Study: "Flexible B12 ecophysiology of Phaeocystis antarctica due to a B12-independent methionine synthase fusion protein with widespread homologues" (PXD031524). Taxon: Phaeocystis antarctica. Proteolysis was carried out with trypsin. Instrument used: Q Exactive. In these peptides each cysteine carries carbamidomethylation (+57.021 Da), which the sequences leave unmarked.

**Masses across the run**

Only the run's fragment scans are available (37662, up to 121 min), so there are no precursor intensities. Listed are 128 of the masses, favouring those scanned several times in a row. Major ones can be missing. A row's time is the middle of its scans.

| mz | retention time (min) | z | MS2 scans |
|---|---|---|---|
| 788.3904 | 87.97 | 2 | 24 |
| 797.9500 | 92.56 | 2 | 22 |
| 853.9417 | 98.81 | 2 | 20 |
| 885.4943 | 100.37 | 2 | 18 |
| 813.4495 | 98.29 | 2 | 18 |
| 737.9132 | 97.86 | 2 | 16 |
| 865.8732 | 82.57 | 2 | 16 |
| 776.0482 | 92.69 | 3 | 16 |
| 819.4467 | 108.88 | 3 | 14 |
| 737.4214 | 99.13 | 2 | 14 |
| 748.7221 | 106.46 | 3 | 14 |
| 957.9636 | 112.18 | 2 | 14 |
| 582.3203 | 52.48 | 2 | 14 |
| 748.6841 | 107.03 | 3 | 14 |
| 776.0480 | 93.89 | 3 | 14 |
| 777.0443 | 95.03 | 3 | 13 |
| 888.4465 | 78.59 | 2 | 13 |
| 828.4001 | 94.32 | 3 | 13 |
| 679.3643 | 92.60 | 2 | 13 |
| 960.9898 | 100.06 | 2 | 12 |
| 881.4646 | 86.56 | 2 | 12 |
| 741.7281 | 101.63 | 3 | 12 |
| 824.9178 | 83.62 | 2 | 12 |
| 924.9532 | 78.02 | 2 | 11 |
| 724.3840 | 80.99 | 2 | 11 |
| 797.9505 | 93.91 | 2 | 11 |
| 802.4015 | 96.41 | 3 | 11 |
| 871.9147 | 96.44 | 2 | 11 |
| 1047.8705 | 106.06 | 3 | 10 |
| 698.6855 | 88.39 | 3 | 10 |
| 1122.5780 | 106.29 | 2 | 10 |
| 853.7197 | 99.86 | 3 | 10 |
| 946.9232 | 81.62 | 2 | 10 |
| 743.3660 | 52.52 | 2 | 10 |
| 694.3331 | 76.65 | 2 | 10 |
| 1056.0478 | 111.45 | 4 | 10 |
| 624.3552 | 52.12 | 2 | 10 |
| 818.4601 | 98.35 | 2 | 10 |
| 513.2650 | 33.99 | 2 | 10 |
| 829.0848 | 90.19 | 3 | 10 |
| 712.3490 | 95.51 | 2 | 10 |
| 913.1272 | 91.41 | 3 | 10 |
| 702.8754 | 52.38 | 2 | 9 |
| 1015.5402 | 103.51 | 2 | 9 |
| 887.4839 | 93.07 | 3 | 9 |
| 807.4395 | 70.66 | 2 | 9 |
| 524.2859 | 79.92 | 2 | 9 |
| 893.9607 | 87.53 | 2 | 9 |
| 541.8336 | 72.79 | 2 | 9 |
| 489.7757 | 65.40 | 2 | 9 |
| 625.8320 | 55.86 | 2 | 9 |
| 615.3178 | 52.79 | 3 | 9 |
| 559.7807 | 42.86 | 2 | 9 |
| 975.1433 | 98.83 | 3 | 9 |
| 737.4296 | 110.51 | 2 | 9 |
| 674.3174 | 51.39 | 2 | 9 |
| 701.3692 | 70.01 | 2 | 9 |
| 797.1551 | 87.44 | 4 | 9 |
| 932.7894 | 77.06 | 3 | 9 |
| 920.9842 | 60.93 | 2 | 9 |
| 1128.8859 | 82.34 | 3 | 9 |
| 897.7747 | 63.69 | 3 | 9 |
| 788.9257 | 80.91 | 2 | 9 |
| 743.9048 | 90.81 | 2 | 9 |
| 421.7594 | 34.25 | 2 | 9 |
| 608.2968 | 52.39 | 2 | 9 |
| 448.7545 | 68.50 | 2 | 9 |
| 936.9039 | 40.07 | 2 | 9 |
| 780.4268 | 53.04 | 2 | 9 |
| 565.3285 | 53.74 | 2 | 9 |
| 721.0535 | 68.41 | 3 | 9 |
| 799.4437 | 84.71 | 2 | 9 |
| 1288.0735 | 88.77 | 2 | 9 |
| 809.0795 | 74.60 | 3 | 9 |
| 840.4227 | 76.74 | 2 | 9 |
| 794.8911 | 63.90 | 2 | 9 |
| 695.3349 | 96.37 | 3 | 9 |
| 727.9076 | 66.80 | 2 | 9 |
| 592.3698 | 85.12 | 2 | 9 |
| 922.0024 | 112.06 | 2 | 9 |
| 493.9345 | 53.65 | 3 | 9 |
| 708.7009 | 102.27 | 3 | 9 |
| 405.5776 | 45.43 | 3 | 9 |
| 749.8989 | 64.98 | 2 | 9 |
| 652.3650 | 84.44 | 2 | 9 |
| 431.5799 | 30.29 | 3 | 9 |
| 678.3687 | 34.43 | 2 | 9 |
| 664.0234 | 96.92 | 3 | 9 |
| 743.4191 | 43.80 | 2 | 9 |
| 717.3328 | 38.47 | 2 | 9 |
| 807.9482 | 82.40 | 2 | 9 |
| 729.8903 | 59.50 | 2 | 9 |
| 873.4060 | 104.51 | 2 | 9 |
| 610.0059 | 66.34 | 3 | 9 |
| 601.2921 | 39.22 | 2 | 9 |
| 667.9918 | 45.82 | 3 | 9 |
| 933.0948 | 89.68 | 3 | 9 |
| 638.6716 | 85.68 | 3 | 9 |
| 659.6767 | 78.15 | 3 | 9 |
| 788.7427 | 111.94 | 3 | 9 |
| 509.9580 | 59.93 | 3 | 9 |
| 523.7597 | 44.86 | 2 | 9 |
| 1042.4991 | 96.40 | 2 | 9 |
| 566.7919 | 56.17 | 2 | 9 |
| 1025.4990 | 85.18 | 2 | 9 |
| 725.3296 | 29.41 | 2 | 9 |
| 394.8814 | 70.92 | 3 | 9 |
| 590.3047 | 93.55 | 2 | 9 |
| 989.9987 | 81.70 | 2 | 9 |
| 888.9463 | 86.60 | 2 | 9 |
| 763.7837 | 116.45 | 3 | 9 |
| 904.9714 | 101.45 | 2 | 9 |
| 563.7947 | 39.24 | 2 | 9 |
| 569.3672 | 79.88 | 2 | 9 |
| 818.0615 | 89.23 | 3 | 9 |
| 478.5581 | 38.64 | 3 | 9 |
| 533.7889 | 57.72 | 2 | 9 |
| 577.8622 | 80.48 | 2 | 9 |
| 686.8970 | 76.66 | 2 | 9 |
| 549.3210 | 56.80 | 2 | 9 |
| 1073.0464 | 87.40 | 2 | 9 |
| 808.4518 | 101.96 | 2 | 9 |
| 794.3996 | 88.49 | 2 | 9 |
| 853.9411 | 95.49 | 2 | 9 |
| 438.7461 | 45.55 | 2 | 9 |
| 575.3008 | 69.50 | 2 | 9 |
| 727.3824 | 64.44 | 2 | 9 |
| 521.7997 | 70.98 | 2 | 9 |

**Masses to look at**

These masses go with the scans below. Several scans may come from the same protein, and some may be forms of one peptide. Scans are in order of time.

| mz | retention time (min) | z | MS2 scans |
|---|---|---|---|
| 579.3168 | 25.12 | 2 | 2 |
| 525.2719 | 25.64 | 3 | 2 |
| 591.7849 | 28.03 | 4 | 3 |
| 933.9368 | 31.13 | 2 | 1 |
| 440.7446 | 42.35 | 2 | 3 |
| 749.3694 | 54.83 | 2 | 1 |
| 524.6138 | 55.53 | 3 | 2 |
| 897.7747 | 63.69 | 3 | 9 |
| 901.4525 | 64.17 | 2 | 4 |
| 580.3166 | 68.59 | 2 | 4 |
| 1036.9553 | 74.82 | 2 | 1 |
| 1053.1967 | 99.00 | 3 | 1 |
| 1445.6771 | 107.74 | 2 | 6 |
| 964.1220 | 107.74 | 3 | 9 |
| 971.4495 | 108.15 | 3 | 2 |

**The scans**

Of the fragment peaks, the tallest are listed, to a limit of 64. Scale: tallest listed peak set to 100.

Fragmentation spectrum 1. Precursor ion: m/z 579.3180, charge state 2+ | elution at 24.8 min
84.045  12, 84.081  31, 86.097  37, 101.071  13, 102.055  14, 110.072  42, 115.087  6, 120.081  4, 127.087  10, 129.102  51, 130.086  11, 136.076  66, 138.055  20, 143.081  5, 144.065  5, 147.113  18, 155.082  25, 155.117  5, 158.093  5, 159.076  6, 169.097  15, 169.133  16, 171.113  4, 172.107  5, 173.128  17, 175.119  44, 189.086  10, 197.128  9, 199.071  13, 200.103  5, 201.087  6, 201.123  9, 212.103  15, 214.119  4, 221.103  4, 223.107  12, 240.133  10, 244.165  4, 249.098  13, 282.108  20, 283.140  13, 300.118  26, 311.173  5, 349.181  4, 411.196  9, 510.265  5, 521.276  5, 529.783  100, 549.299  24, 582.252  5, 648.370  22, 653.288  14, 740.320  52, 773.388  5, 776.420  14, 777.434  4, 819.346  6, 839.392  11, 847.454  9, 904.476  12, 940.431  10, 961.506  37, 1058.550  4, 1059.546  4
Matched peaks: 175.119 (y1 +R), 349.181 (y3 +SS), 549.299 (y5 +TV), 648.370 (y6 +V), 776.420 (y7 +Q), 847.454 (y8 +A), 904.476 (y9 +G), 961.506 (y10 +G), 1058.550 (y11 +P), 529.783 (y11++), 197.128 (b2 +VP), 311.173 (b4 +GG), 510.265 (b6 +AQ), 158.093 (y1-NH3), 521.276 (y11-NH3++), 169.133 (a2), 212.103 (int(PGG)), 283.140 (int(PGGA)), 411.196 (int(PGGAQ)), 84.045 (imm. Q-NH3), 101.071 (imm. Q), 1059.546 (y11 13C)
Assignment: VPGGAQVTVSSR
Chance of being right: 0.99

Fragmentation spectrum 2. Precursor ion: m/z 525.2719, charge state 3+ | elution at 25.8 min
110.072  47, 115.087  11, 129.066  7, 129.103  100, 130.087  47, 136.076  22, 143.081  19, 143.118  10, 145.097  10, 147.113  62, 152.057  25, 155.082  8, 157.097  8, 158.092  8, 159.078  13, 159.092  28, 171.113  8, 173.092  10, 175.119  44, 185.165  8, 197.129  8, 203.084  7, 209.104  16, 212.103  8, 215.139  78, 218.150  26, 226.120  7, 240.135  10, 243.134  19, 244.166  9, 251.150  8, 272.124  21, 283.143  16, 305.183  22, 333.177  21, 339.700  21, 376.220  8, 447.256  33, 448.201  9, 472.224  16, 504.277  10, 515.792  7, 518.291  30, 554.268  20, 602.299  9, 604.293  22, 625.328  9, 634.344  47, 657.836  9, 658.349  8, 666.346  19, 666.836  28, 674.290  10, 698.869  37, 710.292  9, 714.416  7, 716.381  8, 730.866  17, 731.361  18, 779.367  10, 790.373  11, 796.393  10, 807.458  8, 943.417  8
Matched peaks: 147.113 (y1 +K), 218.150 (y2 +A), 305.183 (y3 +S), 376.220 (y4 +A), 447.256 (y5 +A), 518.291 (y6 +A), 602.299 (y12++), 666.346 (y13++ +Q), 730.866 (y14++ +E), 243.134 (b2 +LE), 796.393 (b7), 943.417 (b8 +M(ox)), 472.224 (b8++), 129.103 (y1-H2O), 130.087 (y1-NH3), 714.416 (y8-CH4SO), 634.344 (y13-CH4SO++), 657.836 (y13-NH3++), 698.869 (y14-CH4SO++), 779.367 (b7-NH3), 215.139 (a2), 731.361 (y14++ 13C)
Assignment: LEQRPGDM(ox)LAAASAK
Chance of being right: 0.99

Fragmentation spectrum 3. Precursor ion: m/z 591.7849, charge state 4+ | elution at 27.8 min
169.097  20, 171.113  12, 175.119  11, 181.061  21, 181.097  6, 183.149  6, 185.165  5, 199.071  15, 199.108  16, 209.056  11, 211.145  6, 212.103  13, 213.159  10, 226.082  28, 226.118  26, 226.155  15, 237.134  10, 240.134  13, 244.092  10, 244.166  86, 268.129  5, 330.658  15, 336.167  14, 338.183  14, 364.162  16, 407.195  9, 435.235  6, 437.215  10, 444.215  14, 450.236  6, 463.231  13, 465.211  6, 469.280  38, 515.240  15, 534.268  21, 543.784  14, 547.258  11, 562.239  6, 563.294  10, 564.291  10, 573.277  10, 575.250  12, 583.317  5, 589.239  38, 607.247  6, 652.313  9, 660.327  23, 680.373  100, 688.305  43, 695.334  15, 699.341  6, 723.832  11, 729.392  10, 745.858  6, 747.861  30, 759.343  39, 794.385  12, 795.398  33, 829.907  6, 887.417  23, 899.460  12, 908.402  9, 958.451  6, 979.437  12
Matched peaks: 244.166 (y2 +PK), 469.280 (y4 +PQ), 583.317 (y5 +N), 680.373 (y6 +P), 795.398 (y7 +D), 543.784 (y9++ +YK), 695.334 (y12++ +STD), 745.858 (y13++ +T), 794.385 (y14++ +P), 829.907 (y15++ +A), 244.092 (b2 +EN), 607.247 (b5 +PEH), 226.155 (y2-H2O), 226.082 (b2-H2O), 589.239 (b5-H2O), 688.305 (b6-H2O), 759.343 (b7-H2O), 169.097 (int(AP)), 171.113 (int(VA)), 181.097 (int(PT-H2O)), 199.108 (int(PT)), 212.103 (int(NP)), 226.118 (int(PQ)), 237.134 (int(HV)), 364.162 (int(PEH)), 407.195 (int(DYK)), 437.215 (int(EHVA)), 463.231 (int(PEHV)), 534.268 (int(PEHVA))
Assignment: ENPEHVAPTSTDYKDPNPQPK
Chance of being right: 0.99

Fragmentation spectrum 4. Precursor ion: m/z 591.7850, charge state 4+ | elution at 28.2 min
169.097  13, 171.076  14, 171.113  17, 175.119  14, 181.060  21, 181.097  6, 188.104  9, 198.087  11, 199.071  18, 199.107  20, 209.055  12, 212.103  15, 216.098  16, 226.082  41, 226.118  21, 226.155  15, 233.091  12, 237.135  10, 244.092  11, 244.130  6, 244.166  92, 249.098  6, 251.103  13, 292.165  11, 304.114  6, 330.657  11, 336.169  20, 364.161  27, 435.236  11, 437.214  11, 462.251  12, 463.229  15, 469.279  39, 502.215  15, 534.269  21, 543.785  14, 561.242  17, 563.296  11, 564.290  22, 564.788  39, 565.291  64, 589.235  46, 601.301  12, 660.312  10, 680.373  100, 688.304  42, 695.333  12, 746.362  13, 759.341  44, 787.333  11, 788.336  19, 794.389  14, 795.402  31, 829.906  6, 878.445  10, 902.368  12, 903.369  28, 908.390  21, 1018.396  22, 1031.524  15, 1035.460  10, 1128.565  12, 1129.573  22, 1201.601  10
Same precursor as scan 3 and at about the same time. The peaks in common include scan 3's y2, y4, y6, y7, y9++, y12++, y14++ and y15++.
Matched peaks: 244.166 (y2 +PK), 469.279 (y4 +PQ), 292.165 (y5++ +N), 680.373 (y6 +P), 795.402 (y7 +D), 462.251 (y8++ +K), 543.785 (y9++ +Y), 1201.601 (y10 +D), 601.301 (y10++), 695.333 (y12++ +ST), 794.389 (y14++ +PT), 829.906 (y15++ +A), 244.092 (b2 +EN), 226.155 (y2-H2O), 226.082 (b2-H2O), 589.235 (b5-H2O), 688.304 (b6-H2O), 759.341 (b7-H2O), 216.098 (a2), 169.097 (int(AP)), 171.113 (int(VA)), 181.097 (int(PT-H2O)), 199.107 (int(PT)), 212.103 (int(NP)), 226.118 (int(PQ)), 237.135 (int(HV)), 244.130 (int(KD)), 304.114 (int(STD)), 364.161 (int(PEH)), 437.214 (int(EHVA)), 463.229 (int(PEHV)), 502.215 (int(PTSTD)), 534.269 (int(PEHVA))
Assignment: ENPEHVAPTSTDYKDPNPQPK
Chance of being right: 0.99

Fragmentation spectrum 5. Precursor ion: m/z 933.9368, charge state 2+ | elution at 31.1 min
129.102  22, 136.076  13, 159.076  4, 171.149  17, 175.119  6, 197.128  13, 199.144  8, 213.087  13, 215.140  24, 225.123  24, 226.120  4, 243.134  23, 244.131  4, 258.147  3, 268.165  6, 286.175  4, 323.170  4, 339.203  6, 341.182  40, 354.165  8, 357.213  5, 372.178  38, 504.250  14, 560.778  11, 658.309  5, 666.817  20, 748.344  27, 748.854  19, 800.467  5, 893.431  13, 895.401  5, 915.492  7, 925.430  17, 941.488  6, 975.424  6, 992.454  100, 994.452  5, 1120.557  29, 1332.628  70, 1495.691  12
Matched peaks: 175.119 (y1 +R), 895.401 (y7), 992.454 (y8 +P), 1120.557 (y9 +K), 560.778 (y9++), 1332.628 (y11 +PD), 666.817 (y11++), 1495.691 (y12 +Y), 748.344 (y12++), 243.134 (b2 +EL), 372.178 (b3 +E), 975.424 (y8-NH3), 658.309 (y11-NH3++), 225.123 (b2-H2O), 354.165 (b3-H2O), 215.140 (a2), 213.087 (int(PD)), 244.131 (int(DK)), 341.182 (int(PDK)), 136.076 (imm. Y)
Assignment: ELEYPDKPNTNYNNR
Chance of being right: 0.99

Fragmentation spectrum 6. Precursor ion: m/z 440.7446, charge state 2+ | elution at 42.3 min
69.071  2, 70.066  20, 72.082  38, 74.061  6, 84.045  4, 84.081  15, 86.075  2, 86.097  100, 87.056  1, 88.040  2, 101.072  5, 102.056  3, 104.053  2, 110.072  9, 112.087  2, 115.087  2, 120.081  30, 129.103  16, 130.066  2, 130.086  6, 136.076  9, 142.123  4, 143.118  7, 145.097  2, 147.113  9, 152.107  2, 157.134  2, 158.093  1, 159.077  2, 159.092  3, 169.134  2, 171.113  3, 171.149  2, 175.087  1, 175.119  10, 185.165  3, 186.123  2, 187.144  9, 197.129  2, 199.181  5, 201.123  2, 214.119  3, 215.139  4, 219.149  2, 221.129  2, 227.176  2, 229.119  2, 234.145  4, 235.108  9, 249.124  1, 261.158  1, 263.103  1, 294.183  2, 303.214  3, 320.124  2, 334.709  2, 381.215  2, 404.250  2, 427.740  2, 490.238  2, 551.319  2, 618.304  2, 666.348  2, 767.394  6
Matched peaks: 147.113 (y1 +K), 234.145 (y2 +S), 404.250 (y4 +GL), 551.319 (y5 +F), 666.348 (y6 +D), 767.394 (y7 +T), 215.139 (b2 +IT), 129.103 (y1-H2O), 130.086 (y1-NH3), 197.129 (b2-H2O), 187.144 (a2), 143.118 (int(GL-CO)), 171.113 (int(GL)), 201.123 (int(LS)), 235.108 (int(DF-CO)), 263.103 (int(DF)), 320.124 (int(DFG)), 74.061 (imm. T), 84.081 (imm. K-NH3), 86.097 (imm. L/I), 88.040 (imm. D), 120.081 (imm. F)
Assignment: ITDFGLSK
Chance of being right: 0.99

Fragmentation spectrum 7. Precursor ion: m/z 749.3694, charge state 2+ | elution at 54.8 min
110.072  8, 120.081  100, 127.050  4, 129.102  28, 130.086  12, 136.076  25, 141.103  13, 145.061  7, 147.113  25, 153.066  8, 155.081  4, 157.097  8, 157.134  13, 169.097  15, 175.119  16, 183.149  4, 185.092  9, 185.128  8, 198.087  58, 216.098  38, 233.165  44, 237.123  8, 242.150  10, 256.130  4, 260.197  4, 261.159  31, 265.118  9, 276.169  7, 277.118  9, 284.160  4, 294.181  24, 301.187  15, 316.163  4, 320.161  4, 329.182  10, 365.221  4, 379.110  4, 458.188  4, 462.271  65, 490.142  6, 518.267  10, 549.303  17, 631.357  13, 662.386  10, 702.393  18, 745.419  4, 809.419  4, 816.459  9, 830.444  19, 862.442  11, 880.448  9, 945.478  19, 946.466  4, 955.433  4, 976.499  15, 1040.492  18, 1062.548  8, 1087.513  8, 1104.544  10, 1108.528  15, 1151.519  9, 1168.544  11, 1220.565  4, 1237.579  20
Matched peaks: 175.119 (y1 +R), 518.267 (y4 +NTQ), 631.357 (y5 +L), 702.393 (y6 +A), 830.444 (y7 +Q), 945.478 (y8 +D), 1108.528 (y9 +Y), 1237.579 (y10 +E), 261.159 (b2 +LF), 1220.565 (y10-NH3), 233.165 (a2), 120.081 (imm. F), 136.076 (imm. Y)
Assignment: LFEYDQALNTQR
Chance of being right: 0.98
Probably mixed in: GSALQCAM(ox)LSPAFK, charge 2, m/z 748.87; its peaks: 145.061 (b2), 147.113 (y1), 216.098 (b3), 294.181 (y2), 329.182 (b4), 462.271 (y4), 549.303 (y5), 662.386 (y6), 809.419 (y7), 1040.492 (y9), 1168.544 (y10)

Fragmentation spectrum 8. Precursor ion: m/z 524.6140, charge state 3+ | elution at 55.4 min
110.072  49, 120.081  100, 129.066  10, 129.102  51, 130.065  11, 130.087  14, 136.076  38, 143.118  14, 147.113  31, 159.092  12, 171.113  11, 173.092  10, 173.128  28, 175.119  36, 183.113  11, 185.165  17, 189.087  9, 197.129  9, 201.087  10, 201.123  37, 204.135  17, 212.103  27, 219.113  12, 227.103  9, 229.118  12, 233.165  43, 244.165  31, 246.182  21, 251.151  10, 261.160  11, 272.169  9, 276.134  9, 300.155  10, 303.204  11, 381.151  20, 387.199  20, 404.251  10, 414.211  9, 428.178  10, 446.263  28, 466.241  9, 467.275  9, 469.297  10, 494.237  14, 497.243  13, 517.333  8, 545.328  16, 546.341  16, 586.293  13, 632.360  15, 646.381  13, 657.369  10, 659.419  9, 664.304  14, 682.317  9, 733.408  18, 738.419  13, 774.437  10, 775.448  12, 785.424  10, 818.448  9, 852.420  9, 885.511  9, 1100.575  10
Matched peaks: 147.113 (y1 +K), 244.165 (y2 +P), 657.369 (y5 +YLH), 785.424 (y6 +Q), 1100.575 (y9 +SEV), 261.160 (b2 +IF), 129.102 (y1-H2O), 130.087 (y1-NH3), 233.165 (a2), 414.211 (int(YLH)), 428.178 (int(PNSE)), 110.072 (imm. H), 120.081 (imm. F), 136.076 (imm. Y)
Assignment: IFPNSEVQYLHPK
Chance of being right: 0.99
Probably mixed in: DGAHLTSLGATVAEVK, charge 3, m/z 523.62; its peaks: 246.182 (y2), 381.151 (b4), 446.263 (y4), 494.237 (b5), 545.328 (y5), 646.381 (y6), 682.317 (b7), 774.437 (y8), 852.420 (b9)

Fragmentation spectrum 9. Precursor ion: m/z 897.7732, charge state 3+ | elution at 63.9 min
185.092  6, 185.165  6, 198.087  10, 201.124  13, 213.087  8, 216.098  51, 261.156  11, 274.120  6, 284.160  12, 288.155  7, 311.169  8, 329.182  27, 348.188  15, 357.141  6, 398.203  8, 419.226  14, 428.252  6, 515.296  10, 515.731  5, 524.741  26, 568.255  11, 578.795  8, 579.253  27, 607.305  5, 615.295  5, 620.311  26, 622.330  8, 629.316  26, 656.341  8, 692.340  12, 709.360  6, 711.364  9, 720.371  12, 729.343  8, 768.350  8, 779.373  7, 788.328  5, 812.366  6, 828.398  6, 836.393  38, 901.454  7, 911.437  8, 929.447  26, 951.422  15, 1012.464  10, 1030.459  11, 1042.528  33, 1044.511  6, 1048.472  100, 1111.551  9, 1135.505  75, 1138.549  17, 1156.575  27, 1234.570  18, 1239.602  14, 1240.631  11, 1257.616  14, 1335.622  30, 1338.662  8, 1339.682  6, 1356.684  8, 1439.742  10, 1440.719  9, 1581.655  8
Matched peaks: 261.156 (y3 +GGK), 348.188 (y4 +S), 419.226 (y5 +A), 579.253 (y6 +C), 692.340 (y7 +L), 779.373 (y8 +S), 836.393 (y9 +G), 951.422 (y10 +D), 1048.472 (y11 +P), 524.741 (y11++), 1135.505 (y12 +S), 568.255 (y12++), 1234.570 (y13 +V), 1335.622 (y14 +T), 216.098 (b2 +TN), 329.182 (b3 +L), 428.252 (b4 +V), 622.330 (b6 +GH), 709.360 (b7 +S), 929.447 (b9 +GY), 1042.528 (b10 +L), 1156.575 (b11 +N), 578.795 (b11++), 1257.616 (b12 +T), 629.316 (b12++), 1356.684 (b13 +V), 1030.459 (y11-H2O), 515.731 (y11-H2O++), 198.087 (b2-H2O), 311.169 (b3-H2O), 911.437 (b9-H2O), 1239.602 (b12-H2O), 620.311 (b12-H2O++), 1439.742 (b14-H2O), 1440.719 (b14-NH3), 720.371 (b14-H2O++), 901.454 (a9), 185.092 (int(SP)), 201.124 (int(TV)), 213.087 (int(PD)), 274.120 (int(LC)), 284.160 (int(VSP)), 288.155 (int(TVS)), 357.141 (int(SPDG))
Assignment: TNLVGHSGYLNTVTVSPDGSLCASGGK
Chance of being right: 0.99

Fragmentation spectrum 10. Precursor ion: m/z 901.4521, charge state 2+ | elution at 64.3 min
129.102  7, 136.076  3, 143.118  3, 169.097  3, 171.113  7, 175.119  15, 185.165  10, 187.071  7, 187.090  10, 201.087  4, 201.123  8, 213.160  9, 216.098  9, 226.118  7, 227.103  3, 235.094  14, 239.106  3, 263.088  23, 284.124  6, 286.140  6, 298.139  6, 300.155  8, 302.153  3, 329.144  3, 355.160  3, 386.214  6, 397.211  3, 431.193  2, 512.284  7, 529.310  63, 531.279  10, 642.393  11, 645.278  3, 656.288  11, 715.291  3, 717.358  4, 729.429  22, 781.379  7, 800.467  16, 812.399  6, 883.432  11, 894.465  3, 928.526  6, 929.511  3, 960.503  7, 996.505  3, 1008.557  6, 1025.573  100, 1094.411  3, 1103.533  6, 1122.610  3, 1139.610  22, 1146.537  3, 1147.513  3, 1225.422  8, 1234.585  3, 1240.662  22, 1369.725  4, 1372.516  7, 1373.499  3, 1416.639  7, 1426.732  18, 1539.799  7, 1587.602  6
Matched peaks: 175.119 (y1 +R), 529.310 (y5), 642.393 (y6 +L), 729.429 (y7 +S), 800.467 (y8 +A), 928.526 (y9 +Q), 1025.573 (y10 +P), 1139.610 (y11 +N), 1240.662 (y12 +T), 1369.725 (y13 +E), 1426.732 (y14 +G), 1539.799 (y15 +L), 263.088 (b2 +MM), 512.284 (y5-NH3), 1008.557 (y10-NH3), 1122.610 (y11-NH3), 645.278 (b6-H2O), 235.094 (a2), 143.118 (int(LG-CO)), 171.113 (int(LG)), 187.071 (int(GE)), 201.123 (int(SL)), 216.098 (int(TN)), 226.118 (int(PQ)), 300.155 (int(LGE)), 302.153 (int(MLG))
Assignment: MMLGETNPQASLPGSIR
Chance of being right: 0.99

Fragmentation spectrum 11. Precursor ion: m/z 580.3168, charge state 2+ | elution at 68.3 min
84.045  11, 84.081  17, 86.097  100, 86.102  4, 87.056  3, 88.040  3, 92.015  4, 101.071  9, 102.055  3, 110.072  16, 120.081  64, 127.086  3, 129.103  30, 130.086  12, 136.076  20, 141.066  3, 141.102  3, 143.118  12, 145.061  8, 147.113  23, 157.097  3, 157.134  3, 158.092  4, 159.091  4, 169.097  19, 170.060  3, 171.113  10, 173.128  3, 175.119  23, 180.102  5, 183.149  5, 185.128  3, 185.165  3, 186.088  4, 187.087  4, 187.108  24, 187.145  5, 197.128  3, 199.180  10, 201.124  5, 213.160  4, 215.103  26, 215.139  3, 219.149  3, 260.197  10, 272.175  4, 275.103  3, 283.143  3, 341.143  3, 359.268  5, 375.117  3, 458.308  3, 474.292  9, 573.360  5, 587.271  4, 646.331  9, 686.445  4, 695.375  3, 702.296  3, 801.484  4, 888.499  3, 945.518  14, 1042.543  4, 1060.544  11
Matched peaks: 147.113 (y1 +K), 260.197 (y2 +L), 359.268 (y3 +V), 474.292 (y4 +D), 573.360 (y5 +V), 686.445 (y6 +L), 801.484 (y7 +D), 888.499 (y8 +S), 945.518 (y9 +G), 1060.544 (y10 +D), 215.103 (b2 +VD), 587.271 (b6), 129.103 (y1-H2O), 130.086 (y1-NH3), 1042.543 (y10-H2O), 341.143 (b4-H2O), 187.108 (a2), 145.061 (int(GS)), 185.165 (int(LV-CO)), 213.160 (int(LV)), 375.117 (int(DGSD)), 84.081 (imm. K-NH3), 86.097 (imm. L/I), 88.040 (imm. D)
Assignment: VDGSDLVDVLK
Chance of being right: 0.99

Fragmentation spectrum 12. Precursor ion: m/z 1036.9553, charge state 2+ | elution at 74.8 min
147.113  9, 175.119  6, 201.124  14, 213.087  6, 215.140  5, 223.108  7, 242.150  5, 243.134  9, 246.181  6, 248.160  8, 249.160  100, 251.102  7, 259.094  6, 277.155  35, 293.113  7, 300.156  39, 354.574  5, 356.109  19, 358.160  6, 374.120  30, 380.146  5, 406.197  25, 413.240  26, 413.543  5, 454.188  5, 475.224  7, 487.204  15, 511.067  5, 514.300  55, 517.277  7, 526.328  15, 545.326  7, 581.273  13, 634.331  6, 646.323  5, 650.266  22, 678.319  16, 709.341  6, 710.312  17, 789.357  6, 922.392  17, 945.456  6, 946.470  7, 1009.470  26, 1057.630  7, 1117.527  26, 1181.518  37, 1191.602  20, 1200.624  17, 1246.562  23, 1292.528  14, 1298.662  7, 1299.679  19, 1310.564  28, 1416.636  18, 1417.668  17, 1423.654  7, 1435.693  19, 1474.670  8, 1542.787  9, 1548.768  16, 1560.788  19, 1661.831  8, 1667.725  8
Matched peaks: 147.113 (y1 +K), 248.160 (y2 +T), 581.273 (y4 +M(ox)W), 710.312 (y5 +E), 1009.470 (y8 +GLE), 1181.518 (y10 +GD), 1310.564 (y11 +E), 1423.654 (y12 +I), 1667.725 (y14 +ED), 277.155 (b2 +YI), 406.197 (b3 +E), 650.266 (b5 +ED), 517.277 (y4-CH4SO), 646.323 (y5-CH4SO), 1246.562 (y11-CH4SO), 1292.528 (y11-H2O), 1474.670 (y13-CH4SO), 249.160 (a2), 356.109 (int(EED-H2O)), 358.160 (int(EDI)), 374.120 (int(EED)), 487.204 (int(IEED))
Assignment: YIEEDIEGDGLEEM(ox)WTK
Chance of being right: 0.99
Probably mixed in: ADILLLDEPTNHLDPGNVK, charge 2, m/z 1037.55; its peaks: 246.181 (y2), 300.156 (b3), 413.240 (b4), 514.300 (y5), 526.328 (b5), 1548.768 (y14), 1560.788 (b14)

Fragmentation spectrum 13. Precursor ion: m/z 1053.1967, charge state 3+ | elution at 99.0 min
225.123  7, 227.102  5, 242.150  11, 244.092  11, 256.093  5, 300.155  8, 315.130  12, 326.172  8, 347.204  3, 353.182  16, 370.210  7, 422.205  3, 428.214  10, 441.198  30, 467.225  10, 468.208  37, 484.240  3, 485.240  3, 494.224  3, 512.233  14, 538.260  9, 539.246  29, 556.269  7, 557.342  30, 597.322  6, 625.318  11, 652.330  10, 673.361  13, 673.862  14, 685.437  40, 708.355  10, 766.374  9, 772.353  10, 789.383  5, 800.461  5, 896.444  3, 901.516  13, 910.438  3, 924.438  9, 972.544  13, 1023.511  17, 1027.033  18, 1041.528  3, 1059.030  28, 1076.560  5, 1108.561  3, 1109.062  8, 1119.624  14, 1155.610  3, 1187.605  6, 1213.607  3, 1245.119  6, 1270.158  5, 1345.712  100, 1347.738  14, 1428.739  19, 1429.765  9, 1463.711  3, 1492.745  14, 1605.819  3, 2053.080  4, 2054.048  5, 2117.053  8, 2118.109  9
Matched peaks: -
Assignment: no peptide assigned

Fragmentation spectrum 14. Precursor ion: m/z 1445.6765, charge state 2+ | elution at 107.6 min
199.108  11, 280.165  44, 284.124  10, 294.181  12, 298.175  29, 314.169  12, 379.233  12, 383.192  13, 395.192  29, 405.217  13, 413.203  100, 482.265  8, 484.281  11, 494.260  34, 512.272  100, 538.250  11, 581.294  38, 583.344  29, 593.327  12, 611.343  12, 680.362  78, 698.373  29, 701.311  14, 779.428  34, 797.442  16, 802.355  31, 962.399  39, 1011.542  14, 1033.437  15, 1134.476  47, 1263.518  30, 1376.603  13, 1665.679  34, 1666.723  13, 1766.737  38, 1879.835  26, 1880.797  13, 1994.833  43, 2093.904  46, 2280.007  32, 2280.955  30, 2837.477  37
Matched peaks: 294.181 (y2 +FK), 538.250 (y4 +DE), 701.311 (y5 +Y), 802.355 (y6 +T), 962.399 (y7 +C), 1033.437 (y8 +A), 1134.476 (y9 +T), 1263.518 (y10 +E), 1376.603 (y11 +L), 1665.679 (y13 +CE), 1766.737 (y14 +T), 1879.835 (y15 +L), 1994.833 (y16 +D), 2093.904 (y17 +V), 2280.007 (y19 +SV), 298.175 (b3 +VPT), 512.272 (b5 +VD), 611.343 (b6 +V), 698.373 (b7 +S), 797.442 (b8 +V), 1011.542 (b10 +VD), 405.217 (y3-H2O), 280.165 (b3-H2O), 379.233 (b4-H2O), 494.260 (b5-H2O), 593.327 (b6-H2O), 680.362 (b7-H2O), 779.428 (b8-H2O), 484.281 (a5), 583.344 (a6), 199.108 (int(PT)), 314.169 (int(VDV)), 413.203 (int(PTVD))
Assignment: VPTVDVSVVDLTCELETACTYDEFK
Chance of being right: 0.99

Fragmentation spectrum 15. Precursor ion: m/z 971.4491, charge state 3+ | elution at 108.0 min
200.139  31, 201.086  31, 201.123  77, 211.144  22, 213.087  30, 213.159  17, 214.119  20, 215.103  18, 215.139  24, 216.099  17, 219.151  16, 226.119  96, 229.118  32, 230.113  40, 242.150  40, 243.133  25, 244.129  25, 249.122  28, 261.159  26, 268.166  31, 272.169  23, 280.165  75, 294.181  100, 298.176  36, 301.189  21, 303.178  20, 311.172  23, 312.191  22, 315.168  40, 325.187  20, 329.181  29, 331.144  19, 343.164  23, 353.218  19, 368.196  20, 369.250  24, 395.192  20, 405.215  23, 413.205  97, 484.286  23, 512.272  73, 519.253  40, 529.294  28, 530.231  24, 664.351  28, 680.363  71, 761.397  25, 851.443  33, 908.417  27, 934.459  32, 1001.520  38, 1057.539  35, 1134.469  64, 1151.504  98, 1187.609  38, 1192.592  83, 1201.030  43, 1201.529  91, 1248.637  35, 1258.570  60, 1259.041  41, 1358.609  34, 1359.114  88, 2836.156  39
Matched peaks: 294.181 (y2 +FK), 1134.469 (y9), 1151.504 (y19++), 1201.030 (y20++ +V), 1358.609 (y23++ +TVD), 298.176 (b3 +VPT), 512.272 (b5 +VD), 405.215 (y3-H2O), 280.165 (b3-H2O), 680.363 (b7-H2O), 413.205 (int(PTVD)), 1201.529 (y20++ 13C), 1359.114 (y23++ 13C)
Assignment: VPTVDVSVVDLTCELETACTYDEFK, carrying a sodium ion in place of a proton (+21.982 Da) at an undetermined site
Chance of being right: 0.40

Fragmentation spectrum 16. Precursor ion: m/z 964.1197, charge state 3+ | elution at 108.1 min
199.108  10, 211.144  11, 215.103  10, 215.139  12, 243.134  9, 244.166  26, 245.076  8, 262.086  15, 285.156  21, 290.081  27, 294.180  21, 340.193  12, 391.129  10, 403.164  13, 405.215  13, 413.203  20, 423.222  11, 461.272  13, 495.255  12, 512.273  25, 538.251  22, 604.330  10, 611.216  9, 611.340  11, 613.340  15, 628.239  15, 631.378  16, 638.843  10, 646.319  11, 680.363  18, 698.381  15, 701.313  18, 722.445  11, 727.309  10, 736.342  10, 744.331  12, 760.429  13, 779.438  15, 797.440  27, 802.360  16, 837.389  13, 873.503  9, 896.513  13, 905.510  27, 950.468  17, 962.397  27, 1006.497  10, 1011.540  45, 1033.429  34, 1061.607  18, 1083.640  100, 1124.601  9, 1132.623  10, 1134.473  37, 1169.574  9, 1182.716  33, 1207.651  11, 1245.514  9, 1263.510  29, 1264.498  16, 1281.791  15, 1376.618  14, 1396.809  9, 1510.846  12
The same neutral mass as scan 14, in a different charge state and at about the same time. Shared peaks include that scan's y4, y5, y6, y7, y8, y9, y10 and y11.
Matched peaks: 294.180 (y2 +FK), 423.222 (y3 +E), 538.251 (y4 +D), 701.313 (y5 +Y), 802.360 (y6 +T), 962.397 (y7 +C), 1033.429 (y8 +A), 1134.473 (y9 +T), 1263.510 (y10 +E), 1376.618 (y11 +L), 512.273 (b5), 611.340 (b6 +V), 698.381 (b7 +S), 797.440 (b8 +V), 896.513 (b9 +V), 1011.540 (b10 +D), 1124.601 (b11 +L), 405.215 (y3-H2O), 1245.514 (y10-H2O), 744.331 (y12-H2O++), 680.363 (b7-H2O), 779.438 (b8-H2O), 1207.651 (b12-H2O), 199.108 (int(PT)), 215.103 (int(VD)), 215.139 (int(LT)), 243.134 (int(EL)), 245.076 (int(DE)), 262.086 (int(TC)), 290.081 (int(CE)), 391.129 (int(TCE)), 403.164 (int(CEL)), 413.203 (int(PTVD))
Assignment: VPTVDVSVVDLTCELETACTYDEFK
Chance of being right: 0.98

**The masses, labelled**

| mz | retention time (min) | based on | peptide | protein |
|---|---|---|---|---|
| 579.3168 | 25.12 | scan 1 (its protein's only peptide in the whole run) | VPGGAQVTVSSR | UTP-monosaccharide-1-phosphate uridylyltransferase (A0A7S0I373) (rests on one peptide) |
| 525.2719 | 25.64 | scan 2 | LEQRPGDM(ox)LAAASAK | S1 motif domain-containing protein (A0A7S0DUL3) |
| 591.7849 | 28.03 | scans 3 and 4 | ENPEHVAPTSTDYKDPNPQPK | Large ribosomal subunit protein uL18 C-terminal eukaryotes domain-containing protein (A0A7S0EHJ8) |
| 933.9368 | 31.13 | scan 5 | ELEYPDKPNTNYNNR | Transketolase-like pyrimidine-binding domain-containing protein (A0A6T7SKE6) |
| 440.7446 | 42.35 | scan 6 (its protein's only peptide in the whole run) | ITDFGLSK | Protein kinase domain-containing protein (A0A7S0DZZ4) (rests on one peptide) |
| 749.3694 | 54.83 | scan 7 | LFEYDQALNTQR | secA |
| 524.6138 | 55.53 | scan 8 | IFPNSEVQYLHPK | psaD |
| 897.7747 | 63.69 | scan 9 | TNLVGHSGYLNTVTVSPDGSLCASGGK | Guanine nucleotide-binding protein subunit beta-like protein (A0A7S0I4M9) |
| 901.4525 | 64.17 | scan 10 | MMLGETNPQASLPGSIR | Nucleoside diphosphate kinase (A0A7S0HS77) |
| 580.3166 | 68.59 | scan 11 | VDGSDLVDVLK | Transketolase-like pyrimidine-binding domain-containing protein (A0A6T7SKE6) |
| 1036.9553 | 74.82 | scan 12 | YIEEDIEGDGLEEM(ox)WTK | Large ribosomal subunit protein uL18 C-terminal eukaryotes domain-containing protein (A0A7S0EHJ8) |
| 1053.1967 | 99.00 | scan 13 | not assigned | - |
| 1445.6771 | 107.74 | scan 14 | VPTVDVSVVDLTCELETACTYDEFK | Glyceraldehyde 3-phosphate dehydrogenase catalytic domain-containing protein (A0A7S0HLN7) |
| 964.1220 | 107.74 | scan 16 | VPTVDVSVVDLTCELETACTYDEFK | Glyceraldehyde 3-phosphate dehydrogenase catalytic domain-containing protein (A0A7S0HLN7) |
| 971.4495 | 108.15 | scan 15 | VPTVDVSVVDLTCELETACTYDEFK + a sodium ion in place of a proton (+21.982 Da) (site open) (only a guess) | Glyceraldehyde 3-phosphate dehydrogenase catalytic domain-containing protein (A0A7S0HLN7), if the peptide is right |

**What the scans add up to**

- Scans 3, 4 and 12: 2 peptides of Large ribosomal subunit protein uL18 C-terminal eukaryotes domain-containing protein (PANT1444_LOCUS8845, A0A7S0EHJ8). These scans cover residues 225-241 and 248-268 of its 304 residues.
- Scans 5 and 11: 2 peptides of Transketolase-like pyrimidine-binding domain-containing protein (PANT1444_LOCUS12435, A0A6T7SKE6). These scans cover residues 318-328 and 425-439 of its 808 residues.